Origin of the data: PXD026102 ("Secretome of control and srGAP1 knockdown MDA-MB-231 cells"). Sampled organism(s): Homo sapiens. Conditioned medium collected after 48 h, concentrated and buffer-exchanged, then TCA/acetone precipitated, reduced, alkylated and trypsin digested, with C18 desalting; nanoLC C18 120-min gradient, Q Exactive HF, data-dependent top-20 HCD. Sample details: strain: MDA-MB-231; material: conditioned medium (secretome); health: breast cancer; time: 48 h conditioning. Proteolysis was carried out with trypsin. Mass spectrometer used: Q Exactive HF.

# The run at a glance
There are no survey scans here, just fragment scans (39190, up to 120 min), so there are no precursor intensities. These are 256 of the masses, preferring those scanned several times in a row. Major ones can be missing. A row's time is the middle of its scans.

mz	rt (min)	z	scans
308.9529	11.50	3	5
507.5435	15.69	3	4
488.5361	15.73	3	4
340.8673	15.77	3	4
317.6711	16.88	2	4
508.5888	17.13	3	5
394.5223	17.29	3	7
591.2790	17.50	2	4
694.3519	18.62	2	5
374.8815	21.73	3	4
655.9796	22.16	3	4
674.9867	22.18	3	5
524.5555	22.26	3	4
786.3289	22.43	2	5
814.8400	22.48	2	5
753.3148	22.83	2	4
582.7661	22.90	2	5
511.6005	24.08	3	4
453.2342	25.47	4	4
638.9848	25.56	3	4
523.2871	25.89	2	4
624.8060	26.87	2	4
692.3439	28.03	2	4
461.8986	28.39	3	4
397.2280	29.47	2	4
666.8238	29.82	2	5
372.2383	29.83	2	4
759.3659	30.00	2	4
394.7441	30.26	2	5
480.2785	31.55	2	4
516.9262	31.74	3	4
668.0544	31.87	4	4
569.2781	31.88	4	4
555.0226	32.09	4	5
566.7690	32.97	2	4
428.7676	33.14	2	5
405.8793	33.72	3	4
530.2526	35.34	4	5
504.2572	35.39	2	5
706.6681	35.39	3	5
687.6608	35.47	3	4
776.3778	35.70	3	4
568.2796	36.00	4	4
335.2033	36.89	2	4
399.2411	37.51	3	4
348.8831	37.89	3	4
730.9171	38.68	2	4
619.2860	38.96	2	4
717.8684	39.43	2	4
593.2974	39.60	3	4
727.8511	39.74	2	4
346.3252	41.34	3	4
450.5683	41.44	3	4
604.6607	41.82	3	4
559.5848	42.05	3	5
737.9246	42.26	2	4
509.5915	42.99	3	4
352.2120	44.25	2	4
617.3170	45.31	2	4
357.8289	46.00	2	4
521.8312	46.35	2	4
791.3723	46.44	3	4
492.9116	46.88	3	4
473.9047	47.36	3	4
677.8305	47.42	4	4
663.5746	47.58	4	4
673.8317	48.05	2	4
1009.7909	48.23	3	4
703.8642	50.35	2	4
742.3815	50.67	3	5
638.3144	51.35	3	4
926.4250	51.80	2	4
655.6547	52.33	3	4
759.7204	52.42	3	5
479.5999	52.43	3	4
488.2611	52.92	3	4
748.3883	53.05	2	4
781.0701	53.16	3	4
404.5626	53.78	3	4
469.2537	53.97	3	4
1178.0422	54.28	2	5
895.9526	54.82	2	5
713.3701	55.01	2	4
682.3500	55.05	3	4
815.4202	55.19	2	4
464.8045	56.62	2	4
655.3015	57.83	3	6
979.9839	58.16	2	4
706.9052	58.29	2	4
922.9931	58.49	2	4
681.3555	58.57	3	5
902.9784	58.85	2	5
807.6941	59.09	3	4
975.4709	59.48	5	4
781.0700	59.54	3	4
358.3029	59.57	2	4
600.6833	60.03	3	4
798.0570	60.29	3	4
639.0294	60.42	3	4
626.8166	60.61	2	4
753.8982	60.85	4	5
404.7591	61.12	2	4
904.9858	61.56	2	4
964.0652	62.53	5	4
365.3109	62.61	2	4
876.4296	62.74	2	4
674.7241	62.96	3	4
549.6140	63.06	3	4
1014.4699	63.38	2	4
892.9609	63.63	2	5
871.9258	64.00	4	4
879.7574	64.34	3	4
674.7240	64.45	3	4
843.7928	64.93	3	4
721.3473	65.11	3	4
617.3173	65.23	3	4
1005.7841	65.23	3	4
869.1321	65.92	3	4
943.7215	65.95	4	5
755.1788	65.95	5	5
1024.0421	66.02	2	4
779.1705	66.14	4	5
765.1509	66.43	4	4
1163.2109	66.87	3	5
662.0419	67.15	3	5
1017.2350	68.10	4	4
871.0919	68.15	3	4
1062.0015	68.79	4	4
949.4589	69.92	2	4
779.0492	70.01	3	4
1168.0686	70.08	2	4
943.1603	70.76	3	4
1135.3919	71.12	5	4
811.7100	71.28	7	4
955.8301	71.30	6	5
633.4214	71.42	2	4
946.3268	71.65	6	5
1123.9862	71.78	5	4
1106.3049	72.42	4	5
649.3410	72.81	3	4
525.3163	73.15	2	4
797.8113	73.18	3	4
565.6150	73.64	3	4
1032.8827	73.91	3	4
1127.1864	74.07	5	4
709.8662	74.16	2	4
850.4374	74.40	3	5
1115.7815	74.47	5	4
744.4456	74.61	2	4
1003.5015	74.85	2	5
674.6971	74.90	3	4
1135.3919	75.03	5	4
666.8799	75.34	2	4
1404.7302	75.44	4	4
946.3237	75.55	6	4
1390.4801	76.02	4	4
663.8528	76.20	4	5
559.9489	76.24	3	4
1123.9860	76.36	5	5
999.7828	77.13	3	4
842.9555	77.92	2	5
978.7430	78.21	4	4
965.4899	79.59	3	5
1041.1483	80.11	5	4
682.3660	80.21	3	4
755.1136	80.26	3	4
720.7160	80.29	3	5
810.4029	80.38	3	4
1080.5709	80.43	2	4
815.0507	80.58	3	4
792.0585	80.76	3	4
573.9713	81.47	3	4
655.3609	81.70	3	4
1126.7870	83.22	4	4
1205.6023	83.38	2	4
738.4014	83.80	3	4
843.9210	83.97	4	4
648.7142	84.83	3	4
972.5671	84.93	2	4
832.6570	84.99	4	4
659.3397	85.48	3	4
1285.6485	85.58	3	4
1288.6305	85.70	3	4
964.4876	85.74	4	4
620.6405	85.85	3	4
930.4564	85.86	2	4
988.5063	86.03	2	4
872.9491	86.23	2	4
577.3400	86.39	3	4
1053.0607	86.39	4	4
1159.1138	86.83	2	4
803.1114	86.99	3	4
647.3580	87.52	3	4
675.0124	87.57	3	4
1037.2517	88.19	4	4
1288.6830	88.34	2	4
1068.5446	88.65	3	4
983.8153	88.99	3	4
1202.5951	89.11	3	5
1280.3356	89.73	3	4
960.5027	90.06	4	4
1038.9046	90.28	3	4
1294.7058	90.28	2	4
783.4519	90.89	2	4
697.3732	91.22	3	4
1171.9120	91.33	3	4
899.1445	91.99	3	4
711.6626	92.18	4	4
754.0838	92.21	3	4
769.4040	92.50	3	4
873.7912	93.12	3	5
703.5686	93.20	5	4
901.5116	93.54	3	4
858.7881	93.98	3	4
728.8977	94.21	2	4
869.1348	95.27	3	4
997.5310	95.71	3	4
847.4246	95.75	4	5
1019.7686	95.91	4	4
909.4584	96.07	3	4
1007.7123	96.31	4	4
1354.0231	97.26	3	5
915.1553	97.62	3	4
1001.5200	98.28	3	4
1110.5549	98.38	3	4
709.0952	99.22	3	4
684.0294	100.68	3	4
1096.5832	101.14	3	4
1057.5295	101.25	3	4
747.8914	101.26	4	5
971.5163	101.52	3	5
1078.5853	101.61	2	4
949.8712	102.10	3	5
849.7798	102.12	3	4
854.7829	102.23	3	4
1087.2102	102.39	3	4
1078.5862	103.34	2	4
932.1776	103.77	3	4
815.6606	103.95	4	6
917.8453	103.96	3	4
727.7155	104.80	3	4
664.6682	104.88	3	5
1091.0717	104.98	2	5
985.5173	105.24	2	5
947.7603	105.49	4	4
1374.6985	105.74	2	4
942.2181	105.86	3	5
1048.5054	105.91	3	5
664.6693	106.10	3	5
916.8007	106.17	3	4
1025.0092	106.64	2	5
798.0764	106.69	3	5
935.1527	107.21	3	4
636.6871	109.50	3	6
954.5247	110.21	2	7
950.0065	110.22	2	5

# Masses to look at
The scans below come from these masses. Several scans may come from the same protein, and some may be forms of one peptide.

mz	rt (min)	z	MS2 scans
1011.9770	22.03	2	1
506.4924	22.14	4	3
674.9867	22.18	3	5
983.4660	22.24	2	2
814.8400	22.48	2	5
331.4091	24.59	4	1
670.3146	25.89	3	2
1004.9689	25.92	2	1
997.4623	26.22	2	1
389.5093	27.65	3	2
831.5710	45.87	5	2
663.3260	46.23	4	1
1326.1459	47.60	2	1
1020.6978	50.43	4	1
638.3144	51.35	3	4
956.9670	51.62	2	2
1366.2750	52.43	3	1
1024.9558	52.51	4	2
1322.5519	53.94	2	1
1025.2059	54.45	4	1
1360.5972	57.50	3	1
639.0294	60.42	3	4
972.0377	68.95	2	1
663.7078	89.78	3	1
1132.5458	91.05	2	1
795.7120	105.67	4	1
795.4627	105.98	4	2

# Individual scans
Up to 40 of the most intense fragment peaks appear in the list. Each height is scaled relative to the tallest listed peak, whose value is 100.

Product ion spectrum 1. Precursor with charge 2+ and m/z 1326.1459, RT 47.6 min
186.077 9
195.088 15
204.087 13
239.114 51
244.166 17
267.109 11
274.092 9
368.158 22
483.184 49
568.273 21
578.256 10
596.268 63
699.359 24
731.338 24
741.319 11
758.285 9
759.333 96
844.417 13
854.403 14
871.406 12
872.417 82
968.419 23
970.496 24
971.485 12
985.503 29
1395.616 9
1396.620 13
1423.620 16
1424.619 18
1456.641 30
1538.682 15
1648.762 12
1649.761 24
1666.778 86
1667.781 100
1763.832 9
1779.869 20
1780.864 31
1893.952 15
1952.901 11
Peak annotations: y2 +PK (244.166), y6 (699.359), y8 +RN[Deamidated] (970.496), y12 (1456.641), y14 +PI (1666.778), y15 +I (1779.869), b2 +TH (239.114), b3 +E (368.158), b4 +D (483.184), b5 +L (596.268), b6 +Y (759.333), b7 +I (872.417), b8 +I (985.503), y14-H2O (1648.762), y14-NH3 (1649.761), b5-H2O (578.256), b6-H2O (741.319), b7-H2O (854.403), a5 (568.273), a6 (731.338), a7 (844.417), internal-HE (267.109), internal-PNC[Carbamidomethyl]DRN[Deamidated] (758.285), y14 13C (1667.781), y15 13C (1780.864)
Best hit: THEDLYIIPIPNC[Carbamidomethyl]DRN[Deamidated]GNFHPK (0.95)
From: Insulin-like growth factor-binding protein 4 (IGFBP4, P22692)

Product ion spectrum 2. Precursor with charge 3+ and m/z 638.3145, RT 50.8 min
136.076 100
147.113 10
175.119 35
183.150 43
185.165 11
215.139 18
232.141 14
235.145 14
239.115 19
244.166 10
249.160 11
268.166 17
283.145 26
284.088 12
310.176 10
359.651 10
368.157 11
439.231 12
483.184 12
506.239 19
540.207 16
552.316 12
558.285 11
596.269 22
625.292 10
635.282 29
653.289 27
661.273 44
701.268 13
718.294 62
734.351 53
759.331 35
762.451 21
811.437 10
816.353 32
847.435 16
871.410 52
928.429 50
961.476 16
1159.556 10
Relative to scan 1, this peptide measures about 738.36 Da lighter. Recurring here: scan 1's b2, b3, b4, b5 and b6. Shifted by that mass: scan 1's y12 to 718.294 (y5 here), y14 to 928.429 (y7 here).
Peak annotations: y1 +R (175.119), y5 (718.294), y5 2+ (359.651), y7 +PI (928.429), b2 +TH (239.115), b3 +E (368.157), b4 +D (483.184), b5 +L (596.269), b6 +Y (759.331), y5-NH3 (701.268), imm(Y) (136.076)
Best hit: THEDLYIIPIPNC[Carbamidomethyl]D[Carbamidomethyl]R (0.70)
From: Insulin-like growth factor-binding protein 4 (IGFBP4, P22692), if the peptide is right

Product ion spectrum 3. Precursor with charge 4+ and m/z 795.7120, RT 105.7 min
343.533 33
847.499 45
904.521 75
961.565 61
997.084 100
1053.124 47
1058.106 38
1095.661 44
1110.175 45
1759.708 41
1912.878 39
Peak annotations: y9 (1095.661), y16 2+ (961.565), y17 2+ +A (997.084), y19 2+ +LI (1110.175)
Best hit: TIQEVAGYVLIALN[Deamidated]TVERIPLENLQIIR (0.45)
From: Epidermal growth factor receptor (EGFR, P00533), if the peptide is right

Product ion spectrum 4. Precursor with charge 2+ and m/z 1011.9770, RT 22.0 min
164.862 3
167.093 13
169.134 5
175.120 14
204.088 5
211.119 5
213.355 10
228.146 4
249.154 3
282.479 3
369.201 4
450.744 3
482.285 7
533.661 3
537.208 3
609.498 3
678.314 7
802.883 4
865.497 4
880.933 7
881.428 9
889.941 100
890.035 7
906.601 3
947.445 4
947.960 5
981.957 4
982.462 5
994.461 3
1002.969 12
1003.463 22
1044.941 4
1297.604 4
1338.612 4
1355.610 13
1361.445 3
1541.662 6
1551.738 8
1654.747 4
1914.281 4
Peak annotations: y1 +R (175.120), y2 +H[Carbamidomethyl] (369.201), y3 +L (482.285), y11 (1355.610), y11 2+ (678.314), y13 +PV (1551.738), y15 2+ +AR (889.941), y16 2+ +D (947.445), b14 (1541.662), b15 +L (1654.747), y11-NH3 (1338.612), y15-H2O 2+ (880.933), y15-NH3 2+ (881.428), p-H2O 2+ (1002.969), p-NH3 2+ (1003.463), internal-AR (228.146)
Best hit: EDARPVPQGSC[Carbamidomethyl]QSELH[Carbamidomethyl]R (0.40)
From: Insulin-like growth factor-binding protein 4 (IGFBP4, P22692), if the peptide is right

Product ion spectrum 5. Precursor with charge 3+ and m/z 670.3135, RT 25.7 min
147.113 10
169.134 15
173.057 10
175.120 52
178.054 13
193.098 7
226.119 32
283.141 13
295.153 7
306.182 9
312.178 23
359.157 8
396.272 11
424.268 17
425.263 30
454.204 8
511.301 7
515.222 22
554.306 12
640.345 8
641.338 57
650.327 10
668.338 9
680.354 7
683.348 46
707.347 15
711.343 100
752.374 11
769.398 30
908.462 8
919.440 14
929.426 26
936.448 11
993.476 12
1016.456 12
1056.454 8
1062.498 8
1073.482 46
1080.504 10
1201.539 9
Peak annotations: y1 +R (175.120), y2 +H (312.178), y3 +L (425.263), y4 +E (554.306), y5 +S (641.338), y6 +Q (769.398), y7 +C[Carbamidomethyl] (929.426), y8 +S (1016.456), y9 +G (1073.482), y10 +Q (1201.539), b1 +[Carbamyl]-E (173.057), b4 +DAR (515.222), b6 +PV (711.343), b8 +PQ (936.448), b9 +G (993.476), b10 +S (1080.504), y2-NH3 (295.153), y6-NH3 (752.374), y9-NH3 (1056.454), b10-H2O (1062.498), a6 (683.348), a8 (908.462), internal-PQ (226.119), internal-PQG (283.141), internal-ARPV (424.268)
Best hit: [Carbamyl]-EDARPVPQGSC[Carbamidomethyl]QSELHR (0.90)
From: Insulin-like growth factor-binding protein 4 (IGFBP4, P22692)

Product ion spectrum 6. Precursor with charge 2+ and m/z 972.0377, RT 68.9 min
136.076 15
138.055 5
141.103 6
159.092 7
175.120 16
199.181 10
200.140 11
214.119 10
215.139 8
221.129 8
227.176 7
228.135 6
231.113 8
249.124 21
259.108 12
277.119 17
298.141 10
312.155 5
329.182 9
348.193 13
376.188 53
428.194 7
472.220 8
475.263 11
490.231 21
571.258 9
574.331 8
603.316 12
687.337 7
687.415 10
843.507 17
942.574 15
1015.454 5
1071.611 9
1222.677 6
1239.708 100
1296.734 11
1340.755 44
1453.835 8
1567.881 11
Peak annotations: y1 +R (175.120), y4 +GKD (475.263), y5 +V (574.331), y6 +L (687.415), y8 +GV (843.507), y9 +V (942.574), y10 +E (1071.611), y12 +PA (1239.708), y13 +T (1340.755), y14 +I (1453.835), y15 +N (1567.881), b2 +[Formyl]-TF (277.119), b3 +V (376.188), b4 +N (490.231), b5 +I (603.316), y12-NH3 (1222.677), b2-H2O (259.108), b4-H2O (472.220), b6-NH3 (687.337), a2 (249.124), a3 (348.193), internal-NI-CO (200.140), internal-VN (214.119), internal-IT (215.139), internal-NI (228.135), internal-PAE (298.141), internal-NIT (329.182)
Best hit: [Formyl]-TFVNITPAEVGVLVGKDR (0.80); T[Formyl]FVNITPAEVGVLVGKDR (0.05)
From: Profilin-1 (PFN1, P07737)

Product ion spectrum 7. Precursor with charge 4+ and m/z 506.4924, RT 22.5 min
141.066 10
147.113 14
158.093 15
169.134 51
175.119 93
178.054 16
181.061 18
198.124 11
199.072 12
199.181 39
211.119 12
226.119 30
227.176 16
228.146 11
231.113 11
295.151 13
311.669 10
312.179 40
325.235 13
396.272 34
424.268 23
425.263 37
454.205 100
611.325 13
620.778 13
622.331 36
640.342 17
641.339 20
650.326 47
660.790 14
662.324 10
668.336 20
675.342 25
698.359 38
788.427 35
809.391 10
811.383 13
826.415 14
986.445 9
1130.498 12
Against scan 5, the neutral mass is about 14.02 Da heavier. Shared peaks include scan 5's y1, y2 and y3.
Peak annotations: y1 +R (175.119), y2 +H (312.179), y3 +L (425.263), y4 +E[Carbamidomethyl] (611.325), y5 +S (698.359), y6 +Q (826.415), y7 +C[Carbamidomethyl] (986.445), y9 +GS (1130.498), b6 (668.336), y1-NH3 (158.093), y2-NH3 (295.151), y6-NH3 (809.391), y10-H2O 2+ (620.778), b4-H2O (454.205), b6-H2O (650.326), a6 (640.342), internal-PQ-CO (198.124), internal-PQ (226.119), internal-AR (228.146), internal-ARPV (424.268)
Best hit: EDARPVPQGSC[Carbamidomethyl]QSE[Carbamidomethyl]LHR (0.90)
From: Insulin-like growth factor-binding protein 4 (IGFBP4, P22692)

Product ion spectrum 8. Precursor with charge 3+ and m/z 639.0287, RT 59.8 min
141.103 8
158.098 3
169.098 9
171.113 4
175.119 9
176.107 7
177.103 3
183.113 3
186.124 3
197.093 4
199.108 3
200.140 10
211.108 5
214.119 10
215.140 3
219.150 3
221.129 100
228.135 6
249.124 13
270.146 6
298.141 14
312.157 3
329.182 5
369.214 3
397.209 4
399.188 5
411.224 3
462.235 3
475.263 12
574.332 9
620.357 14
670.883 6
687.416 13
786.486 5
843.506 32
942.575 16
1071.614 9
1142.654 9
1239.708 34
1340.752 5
Peak annotations: y1 +R (175.119), y4 +GKD (475.263), y5 +V (574.332), y6 +L (687.416), y7 +V (786.486), y8 +G (843.506), y9 +V (942.575), y10 +E (1071.614), y11 +A (1142.654), y12 +P (1239.708), y12 2+ (620.357), y13 +T (1340.752), y13 2+ (670.883), b2 +TF (249.124), b4 +VN (462.235), a2 (221.129), internal-PA-CO (141.103), internal-PA (169.098), internal-TP-CO (171.113), internal-GK (186.124), internal-TP (199.108), internal-NI-CO (200.140), internal-VN (214.119), internal-IT (215.140), internal-NI (228.135), internal-TPA (270.146), internal-PAE (298.141), internal-NIT (329.182), internal-PAEV (397.209), internal-TPAE (399.188)
Best hit: TFVNITPAEVGVLVGKDR (0.99)
From: Profilin-1 (PFN1, P07737)

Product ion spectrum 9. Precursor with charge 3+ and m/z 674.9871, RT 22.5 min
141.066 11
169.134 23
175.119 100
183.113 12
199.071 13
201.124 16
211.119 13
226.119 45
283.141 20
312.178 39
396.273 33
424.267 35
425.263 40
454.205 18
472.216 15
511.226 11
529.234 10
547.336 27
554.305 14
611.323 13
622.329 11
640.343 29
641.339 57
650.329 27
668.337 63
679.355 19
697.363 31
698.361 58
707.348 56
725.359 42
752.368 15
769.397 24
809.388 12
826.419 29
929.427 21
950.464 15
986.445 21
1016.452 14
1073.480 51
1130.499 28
Same neutral mass as scan 7, at another charge and at about the same time. A modification may sit on another residue here, which would move the fragments between the two sites. Recurring here: that scan's y1, y2 and y3.
Peak annotations: y1 +R (175.119), y2 +H (312.178), y3 +L (425.263), y4 +E (554.305), y5 +S (641.339), y6 +Q (769.397), y7 +C[Carbamidomethyl] (929.427), y8 +S (1016.452), y9 +G (1073.480), b4 (529.234), b6 +PV (725.359), b8 +PQ (950.464), y6-NH3 (752.368), b4-H2O (511.226), b6-H2O (707.348), a6 (697.363), internal-PQ (226.119), internal-PQG (283.141), internal-ARPV (424.267)
Best hit: [Carbamidomethyl]-EDARPVPQGSC[Carbamidomethyl]QSELHR (0.55); ED[Carbamidomethyl]ARPVPQGSC[Carbamidomethyl]QSELHR (0.05); E[Carbamidomethyl]DARPVPQGSC[Carbamidomethyl]QSELHR (0.05)
From: Insulin-like growth factor-binding protein 4 (IGFBP4, P22692), if the peptide is right

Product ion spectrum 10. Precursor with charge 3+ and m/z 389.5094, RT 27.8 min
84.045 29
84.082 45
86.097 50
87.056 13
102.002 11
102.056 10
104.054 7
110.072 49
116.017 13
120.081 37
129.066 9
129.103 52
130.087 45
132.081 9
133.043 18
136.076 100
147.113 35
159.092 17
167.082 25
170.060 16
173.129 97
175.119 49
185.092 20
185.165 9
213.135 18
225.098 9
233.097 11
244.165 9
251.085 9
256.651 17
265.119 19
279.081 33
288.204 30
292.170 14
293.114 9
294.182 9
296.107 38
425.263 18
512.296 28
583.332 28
Peak annotations: y1 +R (175.119), y2 +L (288.204), y3 +H (425.263), y3 2+ (213.135), y4 +S (512.296), y4 2+ (256.651), y5 +A (583.332), y5 2+ (292.170), a1 (133.043), a2 (296.107), internal-SH (225.098), internal-YE-CO (265.119), internal-YE (293.114), imm(E-H2O) (84.045), imm(L/I) (86.097), imm(E) (102.056), imm(M) (104.054), imm(H) (110.072), imm(Y) (136.076)
Best hit: C[Carbamidomethyl]YEMASHLR (0.99)
From: Profilin-1 (PFN1, P07737)

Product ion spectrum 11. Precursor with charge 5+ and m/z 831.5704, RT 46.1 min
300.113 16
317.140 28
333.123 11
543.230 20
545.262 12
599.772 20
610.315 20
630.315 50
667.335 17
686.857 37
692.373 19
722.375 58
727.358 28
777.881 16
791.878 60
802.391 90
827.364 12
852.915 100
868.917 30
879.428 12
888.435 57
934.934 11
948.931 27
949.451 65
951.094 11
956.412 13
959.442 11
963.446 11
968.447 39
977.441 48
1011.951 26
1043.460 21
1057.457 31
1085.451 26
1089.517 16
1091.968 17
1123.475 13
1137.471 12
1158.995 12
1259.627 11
Peak annotations: -
Best hit: unknown

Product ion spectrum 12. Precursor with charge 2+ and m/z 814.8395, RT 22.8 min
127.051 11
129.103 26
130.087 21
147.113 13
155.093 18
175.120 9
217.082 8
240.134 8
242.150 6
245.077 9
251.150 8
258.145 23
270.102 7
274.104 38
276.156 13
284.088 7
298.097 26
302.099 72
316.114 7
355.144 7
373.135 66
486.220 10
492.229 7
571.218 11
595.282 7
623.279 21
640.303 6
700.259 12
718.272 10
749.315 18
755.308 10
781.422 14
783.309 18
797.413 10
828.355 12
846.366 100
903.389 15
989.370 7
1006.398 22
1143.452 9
Peak annotations: y1 +K (147.113), y2 +E (276.156), y4 +SE (492.229), y6 +PC[Carbamidomethyl] (749.315), y7 +P (846.366), y8 +C[Carbamidomethyl] (1006.398), y9 +H (1143.452), b3 +GDE (302.099), b4 +A (373.135), b5 +I (486.220), b6 +H (623.279), b7 +C[Carbamidomethyl] (783.309), y1-H2O (129.103), y1-NH3 (130.087), y2-H2O (258.145), y7-H2O (828.355), y8-NH3 (989.370), b3-H2O (284.088), a3 (274.104), a6 (595.282), internal-SE (217.082), internal-DE (245.077), internal-IH (251.150), internal-HC[Carbamidomethyl]-CO (270.102), internal-HC[Carbamidomethyl] (298.097), internal-DEA (316.114), internal-C[Carbamidomethyl]PP (355.144), internal-PPC[Carbamidomethyl]SE (571.218), internal-PPC[Carbamidomethyl]SEE (700.259)
Best hit: GDEAIHC[Carbamidomethyl]PPC[Carbamidomethyl]SEEK (0.99)
From: Insulin-like growth factor-binding protein 4 (IGFBP4, P22692)

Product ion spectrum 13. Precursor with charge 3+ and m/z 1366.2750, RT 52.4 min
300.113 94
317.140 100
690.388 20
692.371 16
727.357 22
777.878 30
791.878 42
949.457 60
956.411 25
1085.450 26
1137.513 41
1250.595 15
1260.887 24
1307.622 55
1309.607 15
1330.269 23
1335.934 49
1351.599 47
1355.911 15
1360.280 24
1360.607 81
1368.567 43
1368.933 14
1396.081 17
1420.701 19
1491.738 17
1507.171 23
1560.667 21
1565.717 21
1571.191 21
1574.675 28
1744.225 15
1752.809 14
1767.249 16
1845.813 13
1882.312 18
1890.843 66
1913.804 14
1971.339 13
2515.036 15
Peak annotations: y6 (692.371), y8 +PC[Carbamidomethyl] (949.457), y10 +GM (1137.513), y11 +L (1250.595), y12 +G (1307.622), y13 +L (1420.701), y14 +A (1491.738), y16 +TC[Carbamidomethyl] (1752.809), y23 (2515.036), y28 2+ (1571.191), y31 2+ +GC[Carbamidomethyl]E (1744.225), y34 2+ +PPV (1890.843), y34 3+ (1260.887), b2 +C[Carbamidomethyl]R (317.140), b8 (956.411), b9 +E (1085.450), b12 2+ +LVR (727.357), b13 2+ +E (791.878), b28 2+ (1574.675), y34-NH3 2+ (1882.312), b2-NH3 (300.113), b13-NH3 (1565.717), p-H2O 3+ (1360.280), p-NH3 3+ (1360.607)
Best hit: C[Carbamidomethyl]RPPVGC[Carbamidomethyl]EELVREPGC[Carbamidomethyl]GC[Carbamidomethyl]C[Carbamidomethyl]ATC[Carbamidomethyl]ALGLGMPC[Carbamidomethyl]GVYTPR (0.90)
From: Insulin-like growth factor-binding protein 4 (IGFBP4, P22692)

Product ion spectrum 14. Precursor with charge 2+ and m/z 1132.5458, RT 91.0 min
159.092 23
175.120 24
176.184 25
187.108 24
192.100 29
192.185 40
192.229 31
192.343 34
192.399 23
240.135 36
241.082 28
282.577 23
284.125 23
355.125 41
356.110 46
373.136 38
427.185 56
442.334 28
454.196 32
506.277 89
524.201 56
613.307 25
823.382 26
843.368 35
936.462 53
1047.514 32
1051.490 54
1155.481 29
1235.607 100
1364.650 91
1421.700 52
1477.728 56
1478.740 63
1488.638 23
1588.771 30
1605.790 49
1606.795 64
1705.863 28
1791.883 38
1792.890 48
Peak annotations: y1 +R (175.120), y4 +MLS (506.277), y7 +MAD (823.382), y8 +I (936.462), y9 +D (1051.490), y11 +AL (1235.607), y12 +E (1364.650), y13 +L (1477.728), y14 +Q[Deamidated] (1606.795), y15 +V (1705.863), y16 +S (1792.890), b3 +QED (373.136), y14-H2O (1588.771), b2-NH3 (241.082), b3-H2O (355.125), b3-NH3 (356.110), b4-H2O (454.196), internal-VS (187.108), y13 13C (1478.740)
Best hit: QEDVSVQ[Deamidated]LEALDIMADMLSR (0.95)
From: Cullin-associated NEDD8-dissociated protein 1 (CAND1, Q86VP6)

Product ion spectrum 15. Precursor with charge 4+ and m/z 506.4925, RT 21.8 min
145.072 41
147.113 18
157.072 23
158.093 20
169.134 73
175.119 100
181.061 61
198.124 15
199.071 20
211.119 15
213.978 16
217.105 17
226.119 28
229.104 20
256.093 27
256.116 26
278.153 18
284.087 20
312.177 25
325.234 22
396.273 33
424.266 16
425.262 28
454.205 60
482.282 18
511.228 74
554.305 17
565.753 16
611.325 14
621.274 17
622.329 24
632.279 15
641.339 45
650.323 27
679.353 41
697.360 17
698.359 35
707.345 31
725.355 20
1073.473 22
Peak annotations: y1 +R (175.119), y2 +H (312.177), y3 +L (425.262), y4 +E (554.305), y5 +S (641.339), y9 (1073.473), b6 (725.355), y1-NH3 (158.093), b2-H2O (284.087), b4-H2O (511.228), b4-H2O 2+ (256.116), b6-H2O (707.345), a6 (697.360), internal-ARPV (424.266)
Best hit: [Carbamidomethyl]-EDARPVPQGSC[Carbamidomethyl]QSELHR (0.15); E[Carbamidomethyl]DARPVPQGSC[Carbamidomethyl]QSELHR (0.10); ED[Carbamidomethyl]ARPVPQGSC[Carbamidomethyl]QSELHR (0.10)
From: Insulin-like growth factor-binding protein 4 (IGFBP4, P22692), if the peptide is right

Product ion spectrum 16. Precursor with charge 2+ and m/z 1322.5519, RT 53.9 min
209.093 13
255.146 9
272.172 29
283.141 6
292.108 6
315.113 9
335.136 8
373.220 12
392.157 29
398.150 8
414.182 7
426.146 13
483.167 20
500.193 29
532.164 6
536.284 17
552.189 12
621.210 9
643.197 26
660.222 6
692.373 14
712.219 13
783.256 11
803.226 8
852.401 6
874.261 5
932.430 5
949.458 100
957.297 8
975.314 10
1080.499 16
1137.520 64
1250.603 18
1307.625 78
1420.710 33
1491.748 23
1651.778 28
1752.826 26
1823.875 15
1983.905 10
Relative to scan 13, this peptide measures about 1452.71 Da lighter. The peaks in common include that scan's y6, y8, y10, y11, y12, y13, y14 and y16.
Peak annotations: y2 +PR (272.172), y3 +T (373.220), y4 +Y (536.284), y6 +GV (692.373), y7 +C[Carbamidomethyl] (852.401), y8 +P (949.458), y9 +M (1080.499), y10 +G (1137.520), y11 +L (1250.603), y12 +G (1307.625), y13 +L (1420.710), y14 +A (1491.748), y15 +C[Carbamidomethyl] (1651.778), y16 +T (1752.826), y17 +A (1823.875), y18 +C[Carbamidomethyl] (1983.905), y2-NH3 (255.146), y8-NH3 (932.430), b2-H2O (209.093), b4-H2O (426.146), b5-H2O (483.167), b6-H2O (643.197), b7-H2O (803.226), b8-H2O (874.261), b9-H2O (975.314), internal-PGC[Carbamidomethyl] (315.113), internal-PC[Carbamidomethyl]GV (414.182), internal-PGC[Carbamidomethyl]GC[Carbamidomethyl] (532.164)
Best hit: EPGC[Carbamidomethyl]GC[Carbamidomethyl]C[Carbamidomethyl]ATC[Carbamidomethyl]ALGLGMPC[Carbamidomethyl]GVYTPR (0.99)
From: Insulin-like growth factor-binding protein 4 (IGFBP4, P22692)

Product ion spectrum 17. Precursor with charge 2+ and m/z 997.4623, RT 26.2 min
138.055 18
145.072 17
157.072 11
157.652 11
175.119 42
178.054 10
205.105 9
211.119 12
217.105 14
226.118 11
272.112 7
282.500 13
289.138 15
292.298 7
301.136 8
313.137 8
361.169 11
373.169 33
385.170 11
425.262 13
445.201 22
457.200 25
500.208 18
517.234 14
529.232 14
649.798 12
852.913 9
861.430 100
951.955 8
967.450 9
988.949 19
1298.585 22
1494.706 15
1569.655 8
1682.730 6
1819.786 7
Peak annotations: y1 +R (175.119), y3 +LH (425.262), y11 (1298.585), y11 2+ (649.798), y13 +PV (1494.706), y15 2+ +AR (861.430), b4 (500.208), b14 (1569.655), b15 +L (1682.730), b16 +H (1819.786), y15-NH3 2+ (852.913), p-NH3 2+ (988.949), internal-PQ (226.118)
Best hit: [Formyl]-EDARPVPQGSC[Carbamidomethyl]QSELHR (0.30)
From: Insulin-like growth factor-binding protein 4 (IGFBP4, P22692), if the peptide is right

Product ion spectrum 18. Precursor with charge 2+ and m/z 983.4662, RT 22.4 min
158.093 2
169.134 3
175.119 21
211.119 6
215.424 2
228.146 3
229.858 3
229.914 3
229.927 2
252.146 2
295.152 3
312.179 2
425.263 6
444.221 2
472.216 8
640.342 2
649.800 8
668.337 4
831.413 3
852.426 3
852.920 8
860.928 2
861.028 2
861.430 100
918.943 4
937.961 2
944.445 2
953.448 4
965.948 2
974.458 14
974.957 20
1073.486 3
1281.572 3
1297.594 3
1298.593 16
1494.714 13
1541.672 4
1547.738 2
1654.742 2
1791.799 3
Relative to scan 7, the neutral mass is about 57.02 Da lighter. Shared peaks include that scan's b6, y1, y2 and y3. Moved by the same mass: that scan's y9 to 1073.486.
Peak annotations: y1 +R (175.119), y2 +H (312.179), y3 +L (425.263), y9 (1073.486), y11 +PQ (1298.593), y11 2+ (649.800), y13 +PV (1494.714), y15 2+ +AR (861.430), y16 2+ +D (918.943), b4 (472.216), b6 +PV (668.337), b14 (1541.672), b15 +L (1654.742), b16 +H (1791.799), y1-NH3 (158.093), y2-NH3 (295.152), y11-NH3 (1281.572), y15-H2O 2+ (852.426), y15-NH3 2+ (852.920), a4 (444.221), a6 (640.342), p-H2O 2+ (974.458), p-NH3 2+ (974.957), internal-AR (228.146)
Best hit: EDARPVPQGSC[Carbamidomethyl]QSELHR (0.99)
From: Insulin-like growth factor-binding protein 4 (IGFBP4, P22692)

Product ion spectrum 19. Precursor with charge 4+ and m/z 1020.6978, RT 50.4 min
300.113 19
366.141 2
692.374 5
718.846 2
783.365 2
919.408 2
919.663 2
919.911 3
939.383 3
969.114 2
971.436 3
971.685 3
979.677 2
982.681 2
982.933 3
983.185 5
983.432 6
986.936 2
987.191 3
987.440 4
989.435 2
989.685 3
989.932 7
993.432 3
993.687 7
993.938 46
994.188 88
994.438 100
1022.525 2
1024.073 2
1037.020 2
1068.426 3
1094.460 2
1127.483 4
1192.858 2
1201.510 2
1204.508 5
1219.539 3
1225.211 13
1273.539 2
Peak annotations: y6 (692.374), b2 +C[Pyro-carbamidomethyl]R (300.113), b8 (939.383), b9 +E (1068.426), b12 2+ +LVR (718.846), b13 2+ +E (783.365)
Best hit: C[Pyro-carbamidomethyl]RPPVGC[Carbamidomethyl]EELVREPGC[Carbamidomethyl]GC[Carbamidomethyl]C[Carbamidomethyl]ATC[Carbamidomethyl]ALGLGMPC[Carbamidomethyl]GVYTPR (0.40)
From: Insulin-like growth factor-binding protein 4 (IGFBP4, P22692), if the peptide is right

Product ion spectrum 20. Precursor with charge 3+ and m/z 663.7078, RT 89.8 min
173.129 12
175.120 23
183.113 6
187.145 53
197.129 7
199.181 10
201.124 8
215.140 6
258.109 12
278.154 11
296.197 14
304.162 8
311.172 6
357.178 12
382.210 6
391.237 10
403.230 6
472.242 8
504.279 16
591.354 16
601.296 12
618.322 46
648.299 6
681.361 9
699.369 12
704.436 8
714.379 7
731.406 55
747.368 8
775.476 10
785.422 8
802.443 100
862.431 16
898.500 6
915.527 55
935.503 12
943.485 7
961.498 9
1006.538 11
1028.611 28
Peak annotations: y1 +R (175.120), y2 +E (304.162), y3 +V (403.230), y4 +T (504.279), y5 +N (618.322), y6 +L (731.406), y7 +A (802.443), y8 +I (915.527), y9 +L (1028.611), b2 +TI (215.140), b4 +QE (472.242), b7 +VAG (699.369), b8 +Y (862.431), b9 +V (961.498), y5-NH3 (601.296), y6-NH3 (714.379), y7-NH3 (785.422), y8-NH3 (898.500), b2-H2O (197.129), b7-H2O (681.361), b9-H2O (943.485), a2 (187.145), internal-TV-CO (173.129), internal-TV-H2O (183.113), internal-TV (201.124), internal-QE (258.109), internal-QEV (357.178)
Best hit: TIQEVAGYVLIALNTVER (0.99)
From: Epidermal growth factor receptor (EGFR, P00533)
Likely co-fragmented peptide: ITVVGVGAVGMAC[Carbamidomethyl]AISILMK (3+, m/z 664.04): y2 (278.154), y3 (391.237), y5 (591.354), y6 (704.436), y7 (775.476), y8 (935.503), y9 (1006.538)

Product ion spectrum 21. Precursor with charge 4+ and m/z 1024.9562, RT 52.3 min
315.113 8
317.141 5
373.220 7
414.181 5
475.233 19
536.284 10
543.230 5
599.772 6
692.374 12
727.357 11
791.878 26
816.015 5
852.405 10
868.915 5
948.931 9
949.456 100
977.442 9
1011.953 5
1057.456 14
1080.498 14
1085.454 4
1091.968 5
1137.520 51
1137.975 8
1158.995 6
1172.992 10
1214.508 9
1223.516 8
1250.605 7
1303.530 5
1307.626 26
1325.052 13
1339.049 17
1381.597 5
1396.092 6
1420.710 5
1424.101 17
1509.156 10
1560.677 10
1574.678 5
The same neutral mass as scan 13, in a different charge state and at about the same time. The peaks in common include scan 13's b13 2+, b28 2+, y6, y8, y10, y11, y12 and y13.
Peak annotations: y3 +TPR (373.220), y4 +Y (536.284), y6 +GV (692.374), y7 +C[Carbamidomethyl] (852.405), y8 +P (949.456), y8 2+ (475.233), y9 +M (1080.498), y10 +G (1137.520), y11 +L (1250.605), y12 +G (1307.626), y13 +L (1420.710), b2 +C[Carbamidomethyl]R (317.141), b9 (1085.454), b9 2+ (543.230), b10 2+ +L (599.772), b12 2+ +VR (727.357), b13 2+ +E (791.878), b15 2+ +PG (868.915), b16 2+ +C[Carbamidomethyl] (948.931), b17 2+ +G (977.442), b18 2+ +C[Carbamidomethyl] (1057.456), b20 2+ +C[Carbamidomethyl]A (1172.992), b21 2+ +T (1223.516), b21 3+ (816.015), b22 2+ +C[Carbamidomethyl] (1303.530), b23 2+ +A (1339.049), b25 2+ +LG (1424.101), b27 2+ +LG (1509.156), b28 2+ +M (1574.678), y20-H2O 2+ (1091.968), b21-H2O 2+ (1214.508), internal-PGC[Carbamidomethyl] (315.113), internal-PVGC[Carbamidomethyl] (414.181)
Best hit: C[Carbamidomethyl]RPPVGC[Carbamidomethyl]EELVREPGC[Carbamidomethyl]GC[Carbamidomethyl]C[Carbamidomethyl]ATC[Carbamidomethyl]ALGLGMPC[Carbamidomethyl]GVYTPR (0.99)
From: Insulin-like growth factor-binding protein 4 (IGFBP4, P22692)

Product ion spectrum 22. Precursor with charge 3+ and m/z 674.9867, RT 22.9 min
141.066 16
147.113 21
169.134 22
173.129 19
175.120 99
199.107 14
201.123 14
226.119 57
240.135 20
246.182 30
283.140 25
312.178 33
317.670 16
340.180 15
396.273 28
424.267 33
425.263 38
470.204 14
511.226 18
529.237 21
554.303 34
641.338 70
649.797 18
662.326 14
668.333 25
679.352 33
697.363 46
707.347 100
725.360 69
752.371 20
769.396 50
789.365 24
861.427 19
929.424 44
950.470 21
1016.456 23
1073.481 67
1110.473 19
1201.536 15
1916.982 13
The same neutral mass as scan 7, at another charge and at about the same time. A modification may sit on another residue here, which would move the fragments between the two sites. The peaks in common include that scan's y1, y2 and y3.
Peak annotations: y1 +R (175.120), y2 +H (312.178), y3 +L (425.263), y4 +E (554.303), y5 +S (641.338), y6 +Q (769.396), y7 +C[Carbamidomethyl] (929.424), y8 +S (1016.456), y9 +G (1073.481), y10 +Q (1201.536), y11 2+ +P (649.797), y15 2+ (861.427), b4 (529.237), b6 +PV (725.360), b8 +PQ (950.470), y6-NH3 (752.371), b4-H2O (511.226), b6-H2O (707.347), a6 (697.363), internal-PQ (226.119), internal-PQG (283.140), internal-ARPV (424.267)
Best hit: [Carbamidomethyl]-EDARPVPQGSC[Carbamidomethyl]QSELHR (0.65); ED[Carbamidomethyl]ARPVPQGSC[Carbamidomethyl]QSELHR (0.05); E[Carbamidomethyl]DARPVPQGSC[Carbamidomethyl]QSELHR (0.05)
From: Insulin-like growth factor-binding protein 4 (IGFBP4, P22692), if the peptide is right

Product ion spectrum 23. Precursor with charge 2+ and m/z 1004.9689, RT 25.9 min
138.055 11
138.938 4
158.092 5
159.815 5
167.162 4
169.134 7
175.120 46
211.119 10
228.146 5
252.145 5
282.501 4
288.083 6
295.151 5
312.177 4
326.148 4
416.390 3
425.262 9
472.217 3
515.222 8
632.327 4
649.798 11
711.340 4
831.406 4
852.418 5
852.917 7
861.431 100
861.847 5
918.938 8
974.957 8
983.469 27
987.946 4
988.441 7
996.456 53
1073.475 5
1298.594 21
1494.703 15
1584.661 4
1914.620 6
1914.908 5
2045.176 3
Same neutral mass as scan 5, in a different charge state and at about the same time. The peaks in common include scan 5's b4, b6, y1, y2, y3 and y9.
Peak annotations: y1 +R (175.120), y2 +H (312.177), y3 +L (425.262), y9 (1073.475), y11 +PQ (1298.594), y11 2+ (649.798), y13 +PV (1494.703), y15 2+ +AR (861.431), y16 2+ +D (918.938), b2 +[Carbamyl]-ED (288.083), b4 +AR (515.222), b6 +PV (711.340), b14 (1584.661), y1-NH3 (158.092), y2-NH3 (295.151), y15-H2O 2+ (852.418), y15-NH3 2+ (852.917), p-NH3 2+ (996.456), internal-AR (228.146)
Best hit: [Carbamyl]-EDARPVPQGSC[Carbamidomethyl]QSELHR (0.85)
From: Insulin-like growth factor-binding protein 4 (IGFBP4, P22692)

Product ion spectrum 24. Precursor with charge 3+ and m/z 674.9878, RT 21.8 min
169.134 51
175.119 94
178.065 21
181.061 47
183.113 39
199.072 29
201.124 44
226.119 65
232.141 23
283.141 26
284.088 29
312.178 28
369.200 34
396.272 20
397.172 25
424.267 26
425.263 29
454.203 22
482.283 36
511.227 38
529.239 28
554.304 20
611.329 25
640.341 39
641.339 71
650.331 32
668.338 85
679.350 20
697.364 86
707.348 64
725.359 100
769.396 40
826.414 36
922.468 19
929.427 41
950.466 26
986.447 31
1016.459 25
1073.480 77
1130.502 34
The same neutral mass as scan 7, at another charge. A modification may sit on another residue here, which would move the fragments between the two sites. The peaks in common include that scan's y1, y2 and y3.
Peak annotations: y1 +R (175.119), y2 +H (312.178), y3 +L (425.263), y4 +E (554.304), y5 +S (641.339), y6 +Q (769.396), y7 +C[Carbamidomethyl] (929.427), y8 +S (1016.459), y9 +G (1073.480), b4 (529.239), b6 +PV (725.359), b8 +PQ (950.466), b2-H2O (284.088), b4-H2O (511.227), b6-H2O (707.348), a6 (697.364), internal-PQ (226.119), internal-PQG (283.141), internal-ARPV (424.267)
Best hit: [Carbamidomethyl]-EDARPVPQGSC[Carbamidomethyl]QSELHR (0.60); ED[Carbamidomethyl]ARPVPQGSC[Carbamidomethyl]QSELHR (0.05); E[Carbamidomethyl]DARPVPQGSC[Carbamidomethyl]QSELHR (0.05)
From: Insulin-like growth factor-binding protein 4 (IGFBP4, P22692), if the peptide is right

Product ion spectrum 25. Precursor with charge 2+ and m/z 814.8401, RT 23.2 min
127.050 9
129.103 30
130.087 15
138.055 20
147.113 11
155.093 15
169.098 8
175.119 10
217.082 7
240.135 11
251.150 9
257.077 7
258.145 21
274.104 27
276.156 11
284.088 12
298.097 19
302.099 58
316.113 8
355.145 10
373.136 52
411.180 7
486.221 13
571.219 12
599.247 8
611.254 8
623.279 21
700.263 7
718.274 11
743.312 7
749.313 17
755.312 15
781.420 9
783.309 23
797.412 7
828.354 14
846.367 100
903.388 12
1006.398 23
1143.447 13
The same precursor as scan 12 and at about the same time. Recurring here: scan 12's b5, b6, b7, y1, y2, y6, y7 and y8.
Peak annotations: y1 +K (147.113), y2 +E (276.156), y6 (749.313), y7 +P (846.367), y8 +C[Carbamidomethyl] (1006.398), b3 +GDE (302.099), b4 +A (373.136), b5 +I (486.221), b6 +H (623.279), b7 +C[Carbamidomethyl] (783.309), y1-H2O (129.103), y1-NH3 (130.087), y2-H2O (258.145), y7-H2O (828.354), b3-H2O (284.088), a3 (274.104), a7 (755.312), internal-SE (217.082), internal-IH (251.150), internal-HC[Carbamidomethyl] (298.097), internal-DEA (316.113), internal-C[Carbamidomethyl]PP (355.145), internal-IHC[Carbamidomethyl] (411.180), internal-PPC[Carbamidomethyl]SE (571.219), internal-PPC[Carbamidomethyl]SEE (700.263)
Best hit: GDEAIHC[Carbamidomethyl]PPC[Carbamidomethyl]SEEK (0.99)
From: Insulin-like growth factor-binding protein 4 (IGFBP4, P22692)

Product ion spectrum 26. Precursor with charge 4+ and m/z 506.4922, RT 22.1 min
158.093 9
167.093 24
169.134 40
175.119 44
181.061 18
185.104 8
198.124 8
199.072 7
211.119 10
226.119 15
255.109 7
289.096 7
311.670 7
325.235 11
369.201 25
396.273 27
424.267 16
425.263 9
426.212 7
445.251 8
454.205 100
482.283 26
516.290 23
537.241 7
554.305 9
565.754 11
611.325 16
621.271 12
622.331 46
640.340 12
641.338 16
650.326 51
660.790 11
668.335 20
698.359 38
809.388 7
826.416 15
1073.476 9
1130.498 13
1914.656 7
The same precursor as scan 7 and at about the same time. A modification may sit on another residue here, which would move the fragments between the two sites. Shared peaks include scan 7's b6, y1, y4, y5, y6 and y9.
Peak annotations: y1 +R (175.119), y2 +H[Carbamidomethyl] (369.201), y2 2+ (185.104), y3 +L (482.283), y4 +E (611.325), y5 +S (698.359), y6 +Q (826.416), y8 +SC[Carbamidomethyl] (1073.476), y8 2+ (537.241), y9 +G (1130.498), y9 2+ (565.754), b6 (668.335), y1-NH3 (158.093), y6-NH3 (809.388), y10-NH3 2+ (621.271), b4-H2O (454.205), b6-H2O (650.326), a6 (640.340), internal-PQ-CO (198.124), internal-PQ (226.119), internal-C[Carbamidomethyl]Q (289.096), internal-ARPV (424.267)
Best hit: EDARPVPQGSC[Carbamidomethyl]QSELH[Carbamidomethyl]R (0.90)
From: Insulin-like growth factor-binding protein 4 (IGFBP4, P22692)

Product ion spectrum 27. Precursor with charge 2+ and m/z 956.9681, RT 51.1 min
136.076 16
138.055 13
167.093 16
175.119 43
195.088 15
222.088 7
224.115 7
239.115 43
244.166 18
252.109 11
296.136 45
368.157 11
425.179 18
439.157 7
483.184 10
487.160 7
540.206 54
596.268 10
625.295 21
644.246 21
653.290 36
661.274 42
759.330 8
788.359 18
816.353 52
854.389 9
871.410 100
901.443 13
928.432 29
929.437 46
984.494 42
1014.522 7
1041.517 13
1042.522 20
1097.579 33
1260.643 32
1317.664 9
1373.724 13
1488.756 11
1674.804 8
Peak annotations: y1 +R (175.119), y5 (661.274), y7 +PI (871.410), y8 +I (984.494), y9 +I (1097.579), y10 +Y (1260.643), y11 +L (1373.724), y12 +D (1488.756), b2 +TH (239.115), b3 +E[Carbamidomethyl] (425.179), b4 +D (540.206), b5 +L (653.290), b6 +Y (816.353), b7 +I (929.437), b8 +I (1042.522), y5-NH3 (644.246), y7-NH3 (854.389), a5 (625.295), a6 (788.359), a7 (901.443), a8 (1014.522), internal-HE[Carbamidomethyl]D (439.157), internal-PNC[Carbamidomethyl]D (487.160), imm(Y) (136.076)
Best hit: THE[Carbamidomethyl]DLYIIPIPNC[Carbamidomethyl]DR (0.60); [Carbamidomethyl]-THEDLYIIPIPNC[Carbamidomethyl]DR (0.10)
From: Insulin-like growth factor-binding protein 4 (IGFBP4, P22692), if the peptide is right

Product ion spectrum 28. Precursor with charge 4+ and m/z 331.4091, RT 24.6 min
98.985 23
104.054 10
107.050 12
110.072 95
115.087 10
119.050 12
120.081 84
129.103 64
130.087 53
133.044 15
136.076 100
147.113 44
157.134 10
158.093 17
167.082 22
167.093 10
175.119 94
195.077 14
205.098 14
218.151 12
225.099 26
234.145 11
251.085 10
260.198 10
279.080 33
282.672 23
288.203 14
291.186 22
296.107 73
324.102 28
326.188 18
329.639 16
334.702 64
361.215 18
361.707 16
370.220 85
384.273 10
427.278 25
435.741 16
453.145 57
Compared with scan 10, this peptide measures about 156.10 Da heavier. The peaks in common include that scan's y1. Shifted by that mass, divided by the ion's charge: scan 10's y3 2+ to 291.186 (y4 2+ here), y4 2+ to 334.702 (y5 2+ here), y5 2+ to 370.220 (y6 2+ here).
Peak annotations: y1 +R (175.119), y4 2+ +HLR (291.186), y5 2+ +S (334.702), y6 2+ +A (370.220), y7 2+ +M (435.741), b2 +C[Carbamidomethyl]Y (324.102), b3 +E (453.145), y1-NH3 (158.093), y3-NH3 (427.278), y4-NH3 2+ (282.672), y5-NH3 2+ (326.188), y6-H2O 2+ (361.215), y6-NH3 2+ (361.707), a1 (133.044), a2 (296.107), internal-SH (225.099), imm(M) (104.054), imm(H) (110.072), imm(Y) (136.076)
Best hit: C[Carbamidomethyl]YEMASHLRR (0.99)
From: Profilin-1 (PFN1, P07737)

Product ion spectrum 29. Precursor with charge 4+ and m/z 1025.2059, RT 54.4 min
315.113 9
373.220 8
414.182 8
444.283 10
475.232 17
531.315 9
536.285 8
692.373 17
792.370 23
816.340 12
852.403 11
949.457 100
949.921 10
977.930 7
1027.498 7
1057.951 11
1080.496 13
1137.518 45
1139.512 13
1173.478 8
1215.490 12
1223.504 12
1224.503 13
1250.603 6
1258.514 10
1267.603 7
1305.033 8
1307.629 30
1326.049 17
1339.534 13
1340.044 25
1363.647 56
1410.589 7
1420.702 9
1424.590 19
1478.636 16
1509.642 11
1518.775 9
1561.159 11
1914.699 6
Peak annotations: -
Best hit: no peptide assigned

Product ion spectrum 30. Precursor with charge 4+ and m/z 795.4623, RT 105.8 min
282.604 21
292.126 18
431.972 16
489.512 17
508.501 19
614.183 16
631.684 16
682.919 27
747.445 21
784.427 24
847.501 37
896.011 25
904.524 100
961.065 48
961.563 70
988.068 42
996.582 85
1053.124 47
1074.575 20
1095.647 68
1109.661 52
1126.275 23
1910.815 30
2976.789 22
Peak annotations: y9 (1095.647), y11 2+ +RI (682.919), y12 2+ +E (747.445), y14 2+ +TV (847.501), y15 2+ +N (904.524), y16 2+ +L (961.065), y17 2+ +A (996.582), y18 2+ +I (1053.124), y19 2+ +L (1109.661), b10 (1074.575), y15-NH3 2+ (896.011), y17-NH3 2+ (988.068), y16 2+ 13C (961.563)
Best hit: TIQEVAGYVLIALNTVERIPLENLQIIR (0.90)
From: Epidermal growth factor receptor (EGFR, P00533)

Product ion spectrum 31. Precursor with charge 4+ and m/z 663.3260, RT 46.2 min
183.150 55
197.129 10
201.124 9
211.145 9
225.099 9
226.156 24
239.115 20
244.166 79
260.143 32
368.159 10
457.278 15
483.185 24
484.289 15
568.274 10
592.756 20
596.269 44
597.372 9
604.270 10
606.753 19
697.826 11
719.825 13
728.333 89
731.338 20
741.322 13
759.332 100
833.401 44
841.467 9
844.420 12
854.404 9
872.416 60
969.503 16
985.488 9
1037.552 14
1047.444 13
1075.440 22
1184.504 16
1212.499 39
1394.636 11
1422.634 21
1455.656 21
Compared with scan 1, this peptide measures about 1.00 Da lighter. Shared peaks include that scan's b2, b3, b4, b5, b6, b7 and y2. Moved by the same mass: that scan's y8 to 969.503, y12 to 1455.656.
Peak annotations: y2 +PK (244.166), y8 (969.503), y12 (1455.656), y12 2+ (728.333), y14 2+ +PI (833.401), b2 +TH (239.115), b3 +E (368.159), b4 +D (483.185), b5 +L (596.269), b6 +Y (759.332), b7 +I (872.416), y2-H2O (226.156), y12-NH3 2+ (719.825), b6-H2O (741.322), b7-H2O (854.404), a5 (568.274), a6 (731.338), a7 (844.420), internal-IP-CO (183.150), internal-IP (211.145)
Best hit: THEDLYIIPIPNC[Carbamidomethyl]DRNGNFHPK (0.90)
From: Insulin-like growth factor-binding protein 4 (IGFBP4, P22692)

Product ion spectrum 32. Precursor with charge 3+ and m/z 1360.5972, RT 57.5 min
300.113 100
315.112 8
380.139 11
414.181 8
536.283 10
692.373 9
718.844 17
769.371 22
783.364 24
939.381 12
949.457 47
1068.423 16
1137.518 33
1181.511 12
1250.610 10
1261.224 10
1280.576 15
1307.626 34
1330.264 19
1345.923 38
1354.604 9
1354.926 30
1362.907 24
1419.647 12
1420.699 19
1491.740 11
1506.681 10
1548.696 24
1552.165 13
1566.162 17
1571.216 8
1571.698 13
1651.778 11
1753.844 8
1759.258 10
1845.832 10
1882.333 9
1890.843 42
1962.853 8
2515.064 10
Peak annotations: y4 (536.283), y6 +GV (692.373), y8 +PC[Carbamidomethyl] (949.457), y10 +GM (1137.518), y11 +L (1250.610), y12 +G (1307.626), y13 +L (1420.699), y14 +A (1491.740), y15 +C[Carbamidomethyl] (1651.778), y23 (2515.064), y27 2+ (1506.681), y34 2+ (1890.843), b2 +C[Pyro-carbamidomethyl]R (300.113), b8 (939.381), b9 +E (1068.423), b10 +L (1181.511), b11 +V (1280.576), b12 2+ +R (718.844), b13 2+ +E (783.364), b28 2+ (1566.162), y34-NH3 2+ (1882.333), b3-NH3 (380.139), b12-NH3 (1419.647), b13-NH3 (1548.696), p-H2O 3+ (1354.604), p-NH3 3+ (1354.926), internal-PGC[Carbamidomethyl] (315.112), internal-PVGC[Carbamidomethyl] (414.181)
Best hit: C[Pyro-carbamidomethyl]RPPVGC[Carbamidomethyl]EELVREPGC[Carbamidomethyl]GC[Carbamidomethyl]C[Carbamidomethyl]ATC[Carbamidomethyl]ALGLGMPC[Carbamidomethyl]GVYTPR (0.40)
From: Insulin-like growth factor-binding protein 4 (IGFBP4, P22692), if the peptide is right

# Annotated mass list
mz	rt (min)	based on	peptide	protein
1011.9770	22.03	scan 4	EDARPVPQGSC[Carbamidomethyl]QSELH[Carbamidomethyl]R (only a guess)	IGFBP4, if the peptide is right
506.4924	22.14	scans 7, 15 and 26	EDARPVPQGSC[Carbamidomethyl]QSELH[Carbamidomethyl]R	IGFBP4
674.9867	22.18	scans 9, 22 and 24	[Carbamidomethyl]-EDARPVPQGSC[Carbamidomethyl]QSELHR (uncertain)	IGFBP4, if the peptide is right
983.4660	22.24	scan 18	EDARPVPQGSC[Carbamidomethyl]QSELHR	IGFBP4
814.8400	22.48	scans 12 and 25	GDEAIHC[Carbamidomethyl]PPC[Carbamidomethyl]SEEK	IGFBP4
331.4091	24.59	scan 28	C[Carbamidomethyl]YEMASHLRR	PFN1
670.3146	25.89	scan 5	[Carbamyl]-EDARPVPQGSC[Carbamidomethyl]QSELHR	IGFBP4
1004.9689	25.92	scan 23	[Carbamyl]-EDARPVPQGSC[Carbamidomethyl]QSELHR	IGFBP4
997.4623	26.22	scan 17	[Formyl]-EDARPVPQGSC[Carbamidomethyl]QSELHR (only a guess)	IGFBP4, if the peptide is right
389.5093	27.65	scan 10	C[Carbamidomethyl]YEMASHLR	PFN1
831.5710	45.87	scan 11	unassigned	-
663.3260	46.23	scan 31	THEDLYIIPIPNC[Carbamidomethyl]DRNGNFHPK	IGFBP4
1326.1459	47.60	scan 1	THEDLYIIPIPNC[Carbamidomethyl]DRN[Deamidated]GNFHPK	IGFBP4
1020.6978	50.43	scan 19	C[Pyro-carbamidomethyl]RPPVGC[Carbamidomethyl]EELVREPGC[Carbamidomethyl]GC[Carbamidomethyl]C[Carbamidomethyl]ATC[Carbamidomethyl]ALGLGMPC[Carbamidomethyl]GVYTPR (only a guess)	IGFBP4, if the peptide is right
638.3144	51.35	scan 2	THEDLYIIPIPNC[Carbamidomethyl]D[Carbamidomethyl]R (uncertain)	IGFBP4, if the peptide is right
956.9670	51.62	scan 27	THE[Carbamidomethyl]DLYIIPIPNC[Carbamidomethyl]DR (uncertain)	IGFBP4, if the peptide is right
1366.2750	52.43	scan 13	C[Carbamidomethyl]RPPVGC[Carbamidomethyl]EELVREPGC[Carbamidomethyl]GC[Carbamidomethyl]C[Carbamidomethyl]ATC[Carbamidomethyl]ALGLGMPC[Carbamidomethyl]GVYTPR	IGFBP4
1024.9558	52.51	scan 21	C[Carbamidomethyl]RPPVGC[Carbamidomethyl]EELVREPGC[Carbamidomethyl]GC[Carbamidomethyl]C[Carbamidomethyl]ATC[Carbamidomethyl]ALGLGMPC[Carbamidomethyl]GVYTPR	IGFBP4
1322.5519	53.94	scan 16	EPGC[Carbamidomethyl]GC[Carbamidomethyl]C[Carbamidomethyl]ATC[Carbamidomethyl]ALGLGMPC[Carbamidomethyl]GVYTPR	IGFBP4
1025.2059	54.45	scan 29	unassigned	-
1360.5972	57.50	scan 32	C[Pyro-carbamidomethyl]RPPVGC[Carbamidomethyl]EELVREPGC[Carbamidomethyl]GC[Carbamidomethyl]C[Carbamidomethyl]ATC[Carbamidomethyl]ALGLGMPC[Carbamidomethyl]GVYTPR (only a guess)	IGFBP4, if the peptide is right
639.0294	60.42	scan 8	TFVNITPAEVGVLVGKDR	PFN1
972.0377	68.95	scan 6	[Formyl]-TFVNITPAEVGVLVGKDR (site uncertain)	PFN1
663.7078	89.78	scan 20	TIQEVAGYVLIALNTVER	EGFR
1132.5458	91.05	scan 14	QEDVSVQ[Deamidated]LEALDIMADMLSR	CAND1
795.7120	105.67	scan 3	TIQEVAGYVLIALN[Deamidated]TVERIPLENLQIIR (only a guess)	EGFR, if the peptide is right
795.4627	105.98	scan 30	TIQEVAGYVLIALNTVERIPLENLQIIR	EGFR

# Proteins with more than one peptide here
- Scans 1, 5, 7, 12, 13, 16, 18, 21, 23, 25, 26 and 31: 5 peptides of Insulin-like growth factor-binding protein 4 (IGFBP4, P22692). These scans cover residues 21-34, 38-73, 164-180 and 192-213 of its 258 residues. Scans 2, 4, 9, 15, 17, 19, 22, 24, 27 and 32 may belong here too.
- Scans 6, 8, 10 and 28: 3 peptides of Profilin-1 (PFN1, P07737). These scans cover residues 39-56 and 128-137 of its 140 residues.
- Scans 20 and 30: 2 peptides of Epidermal growth factor receptor (EGFR, P00533). These scans cover residues 81-108 of its 1210 residues. Scan 3 may belong here too.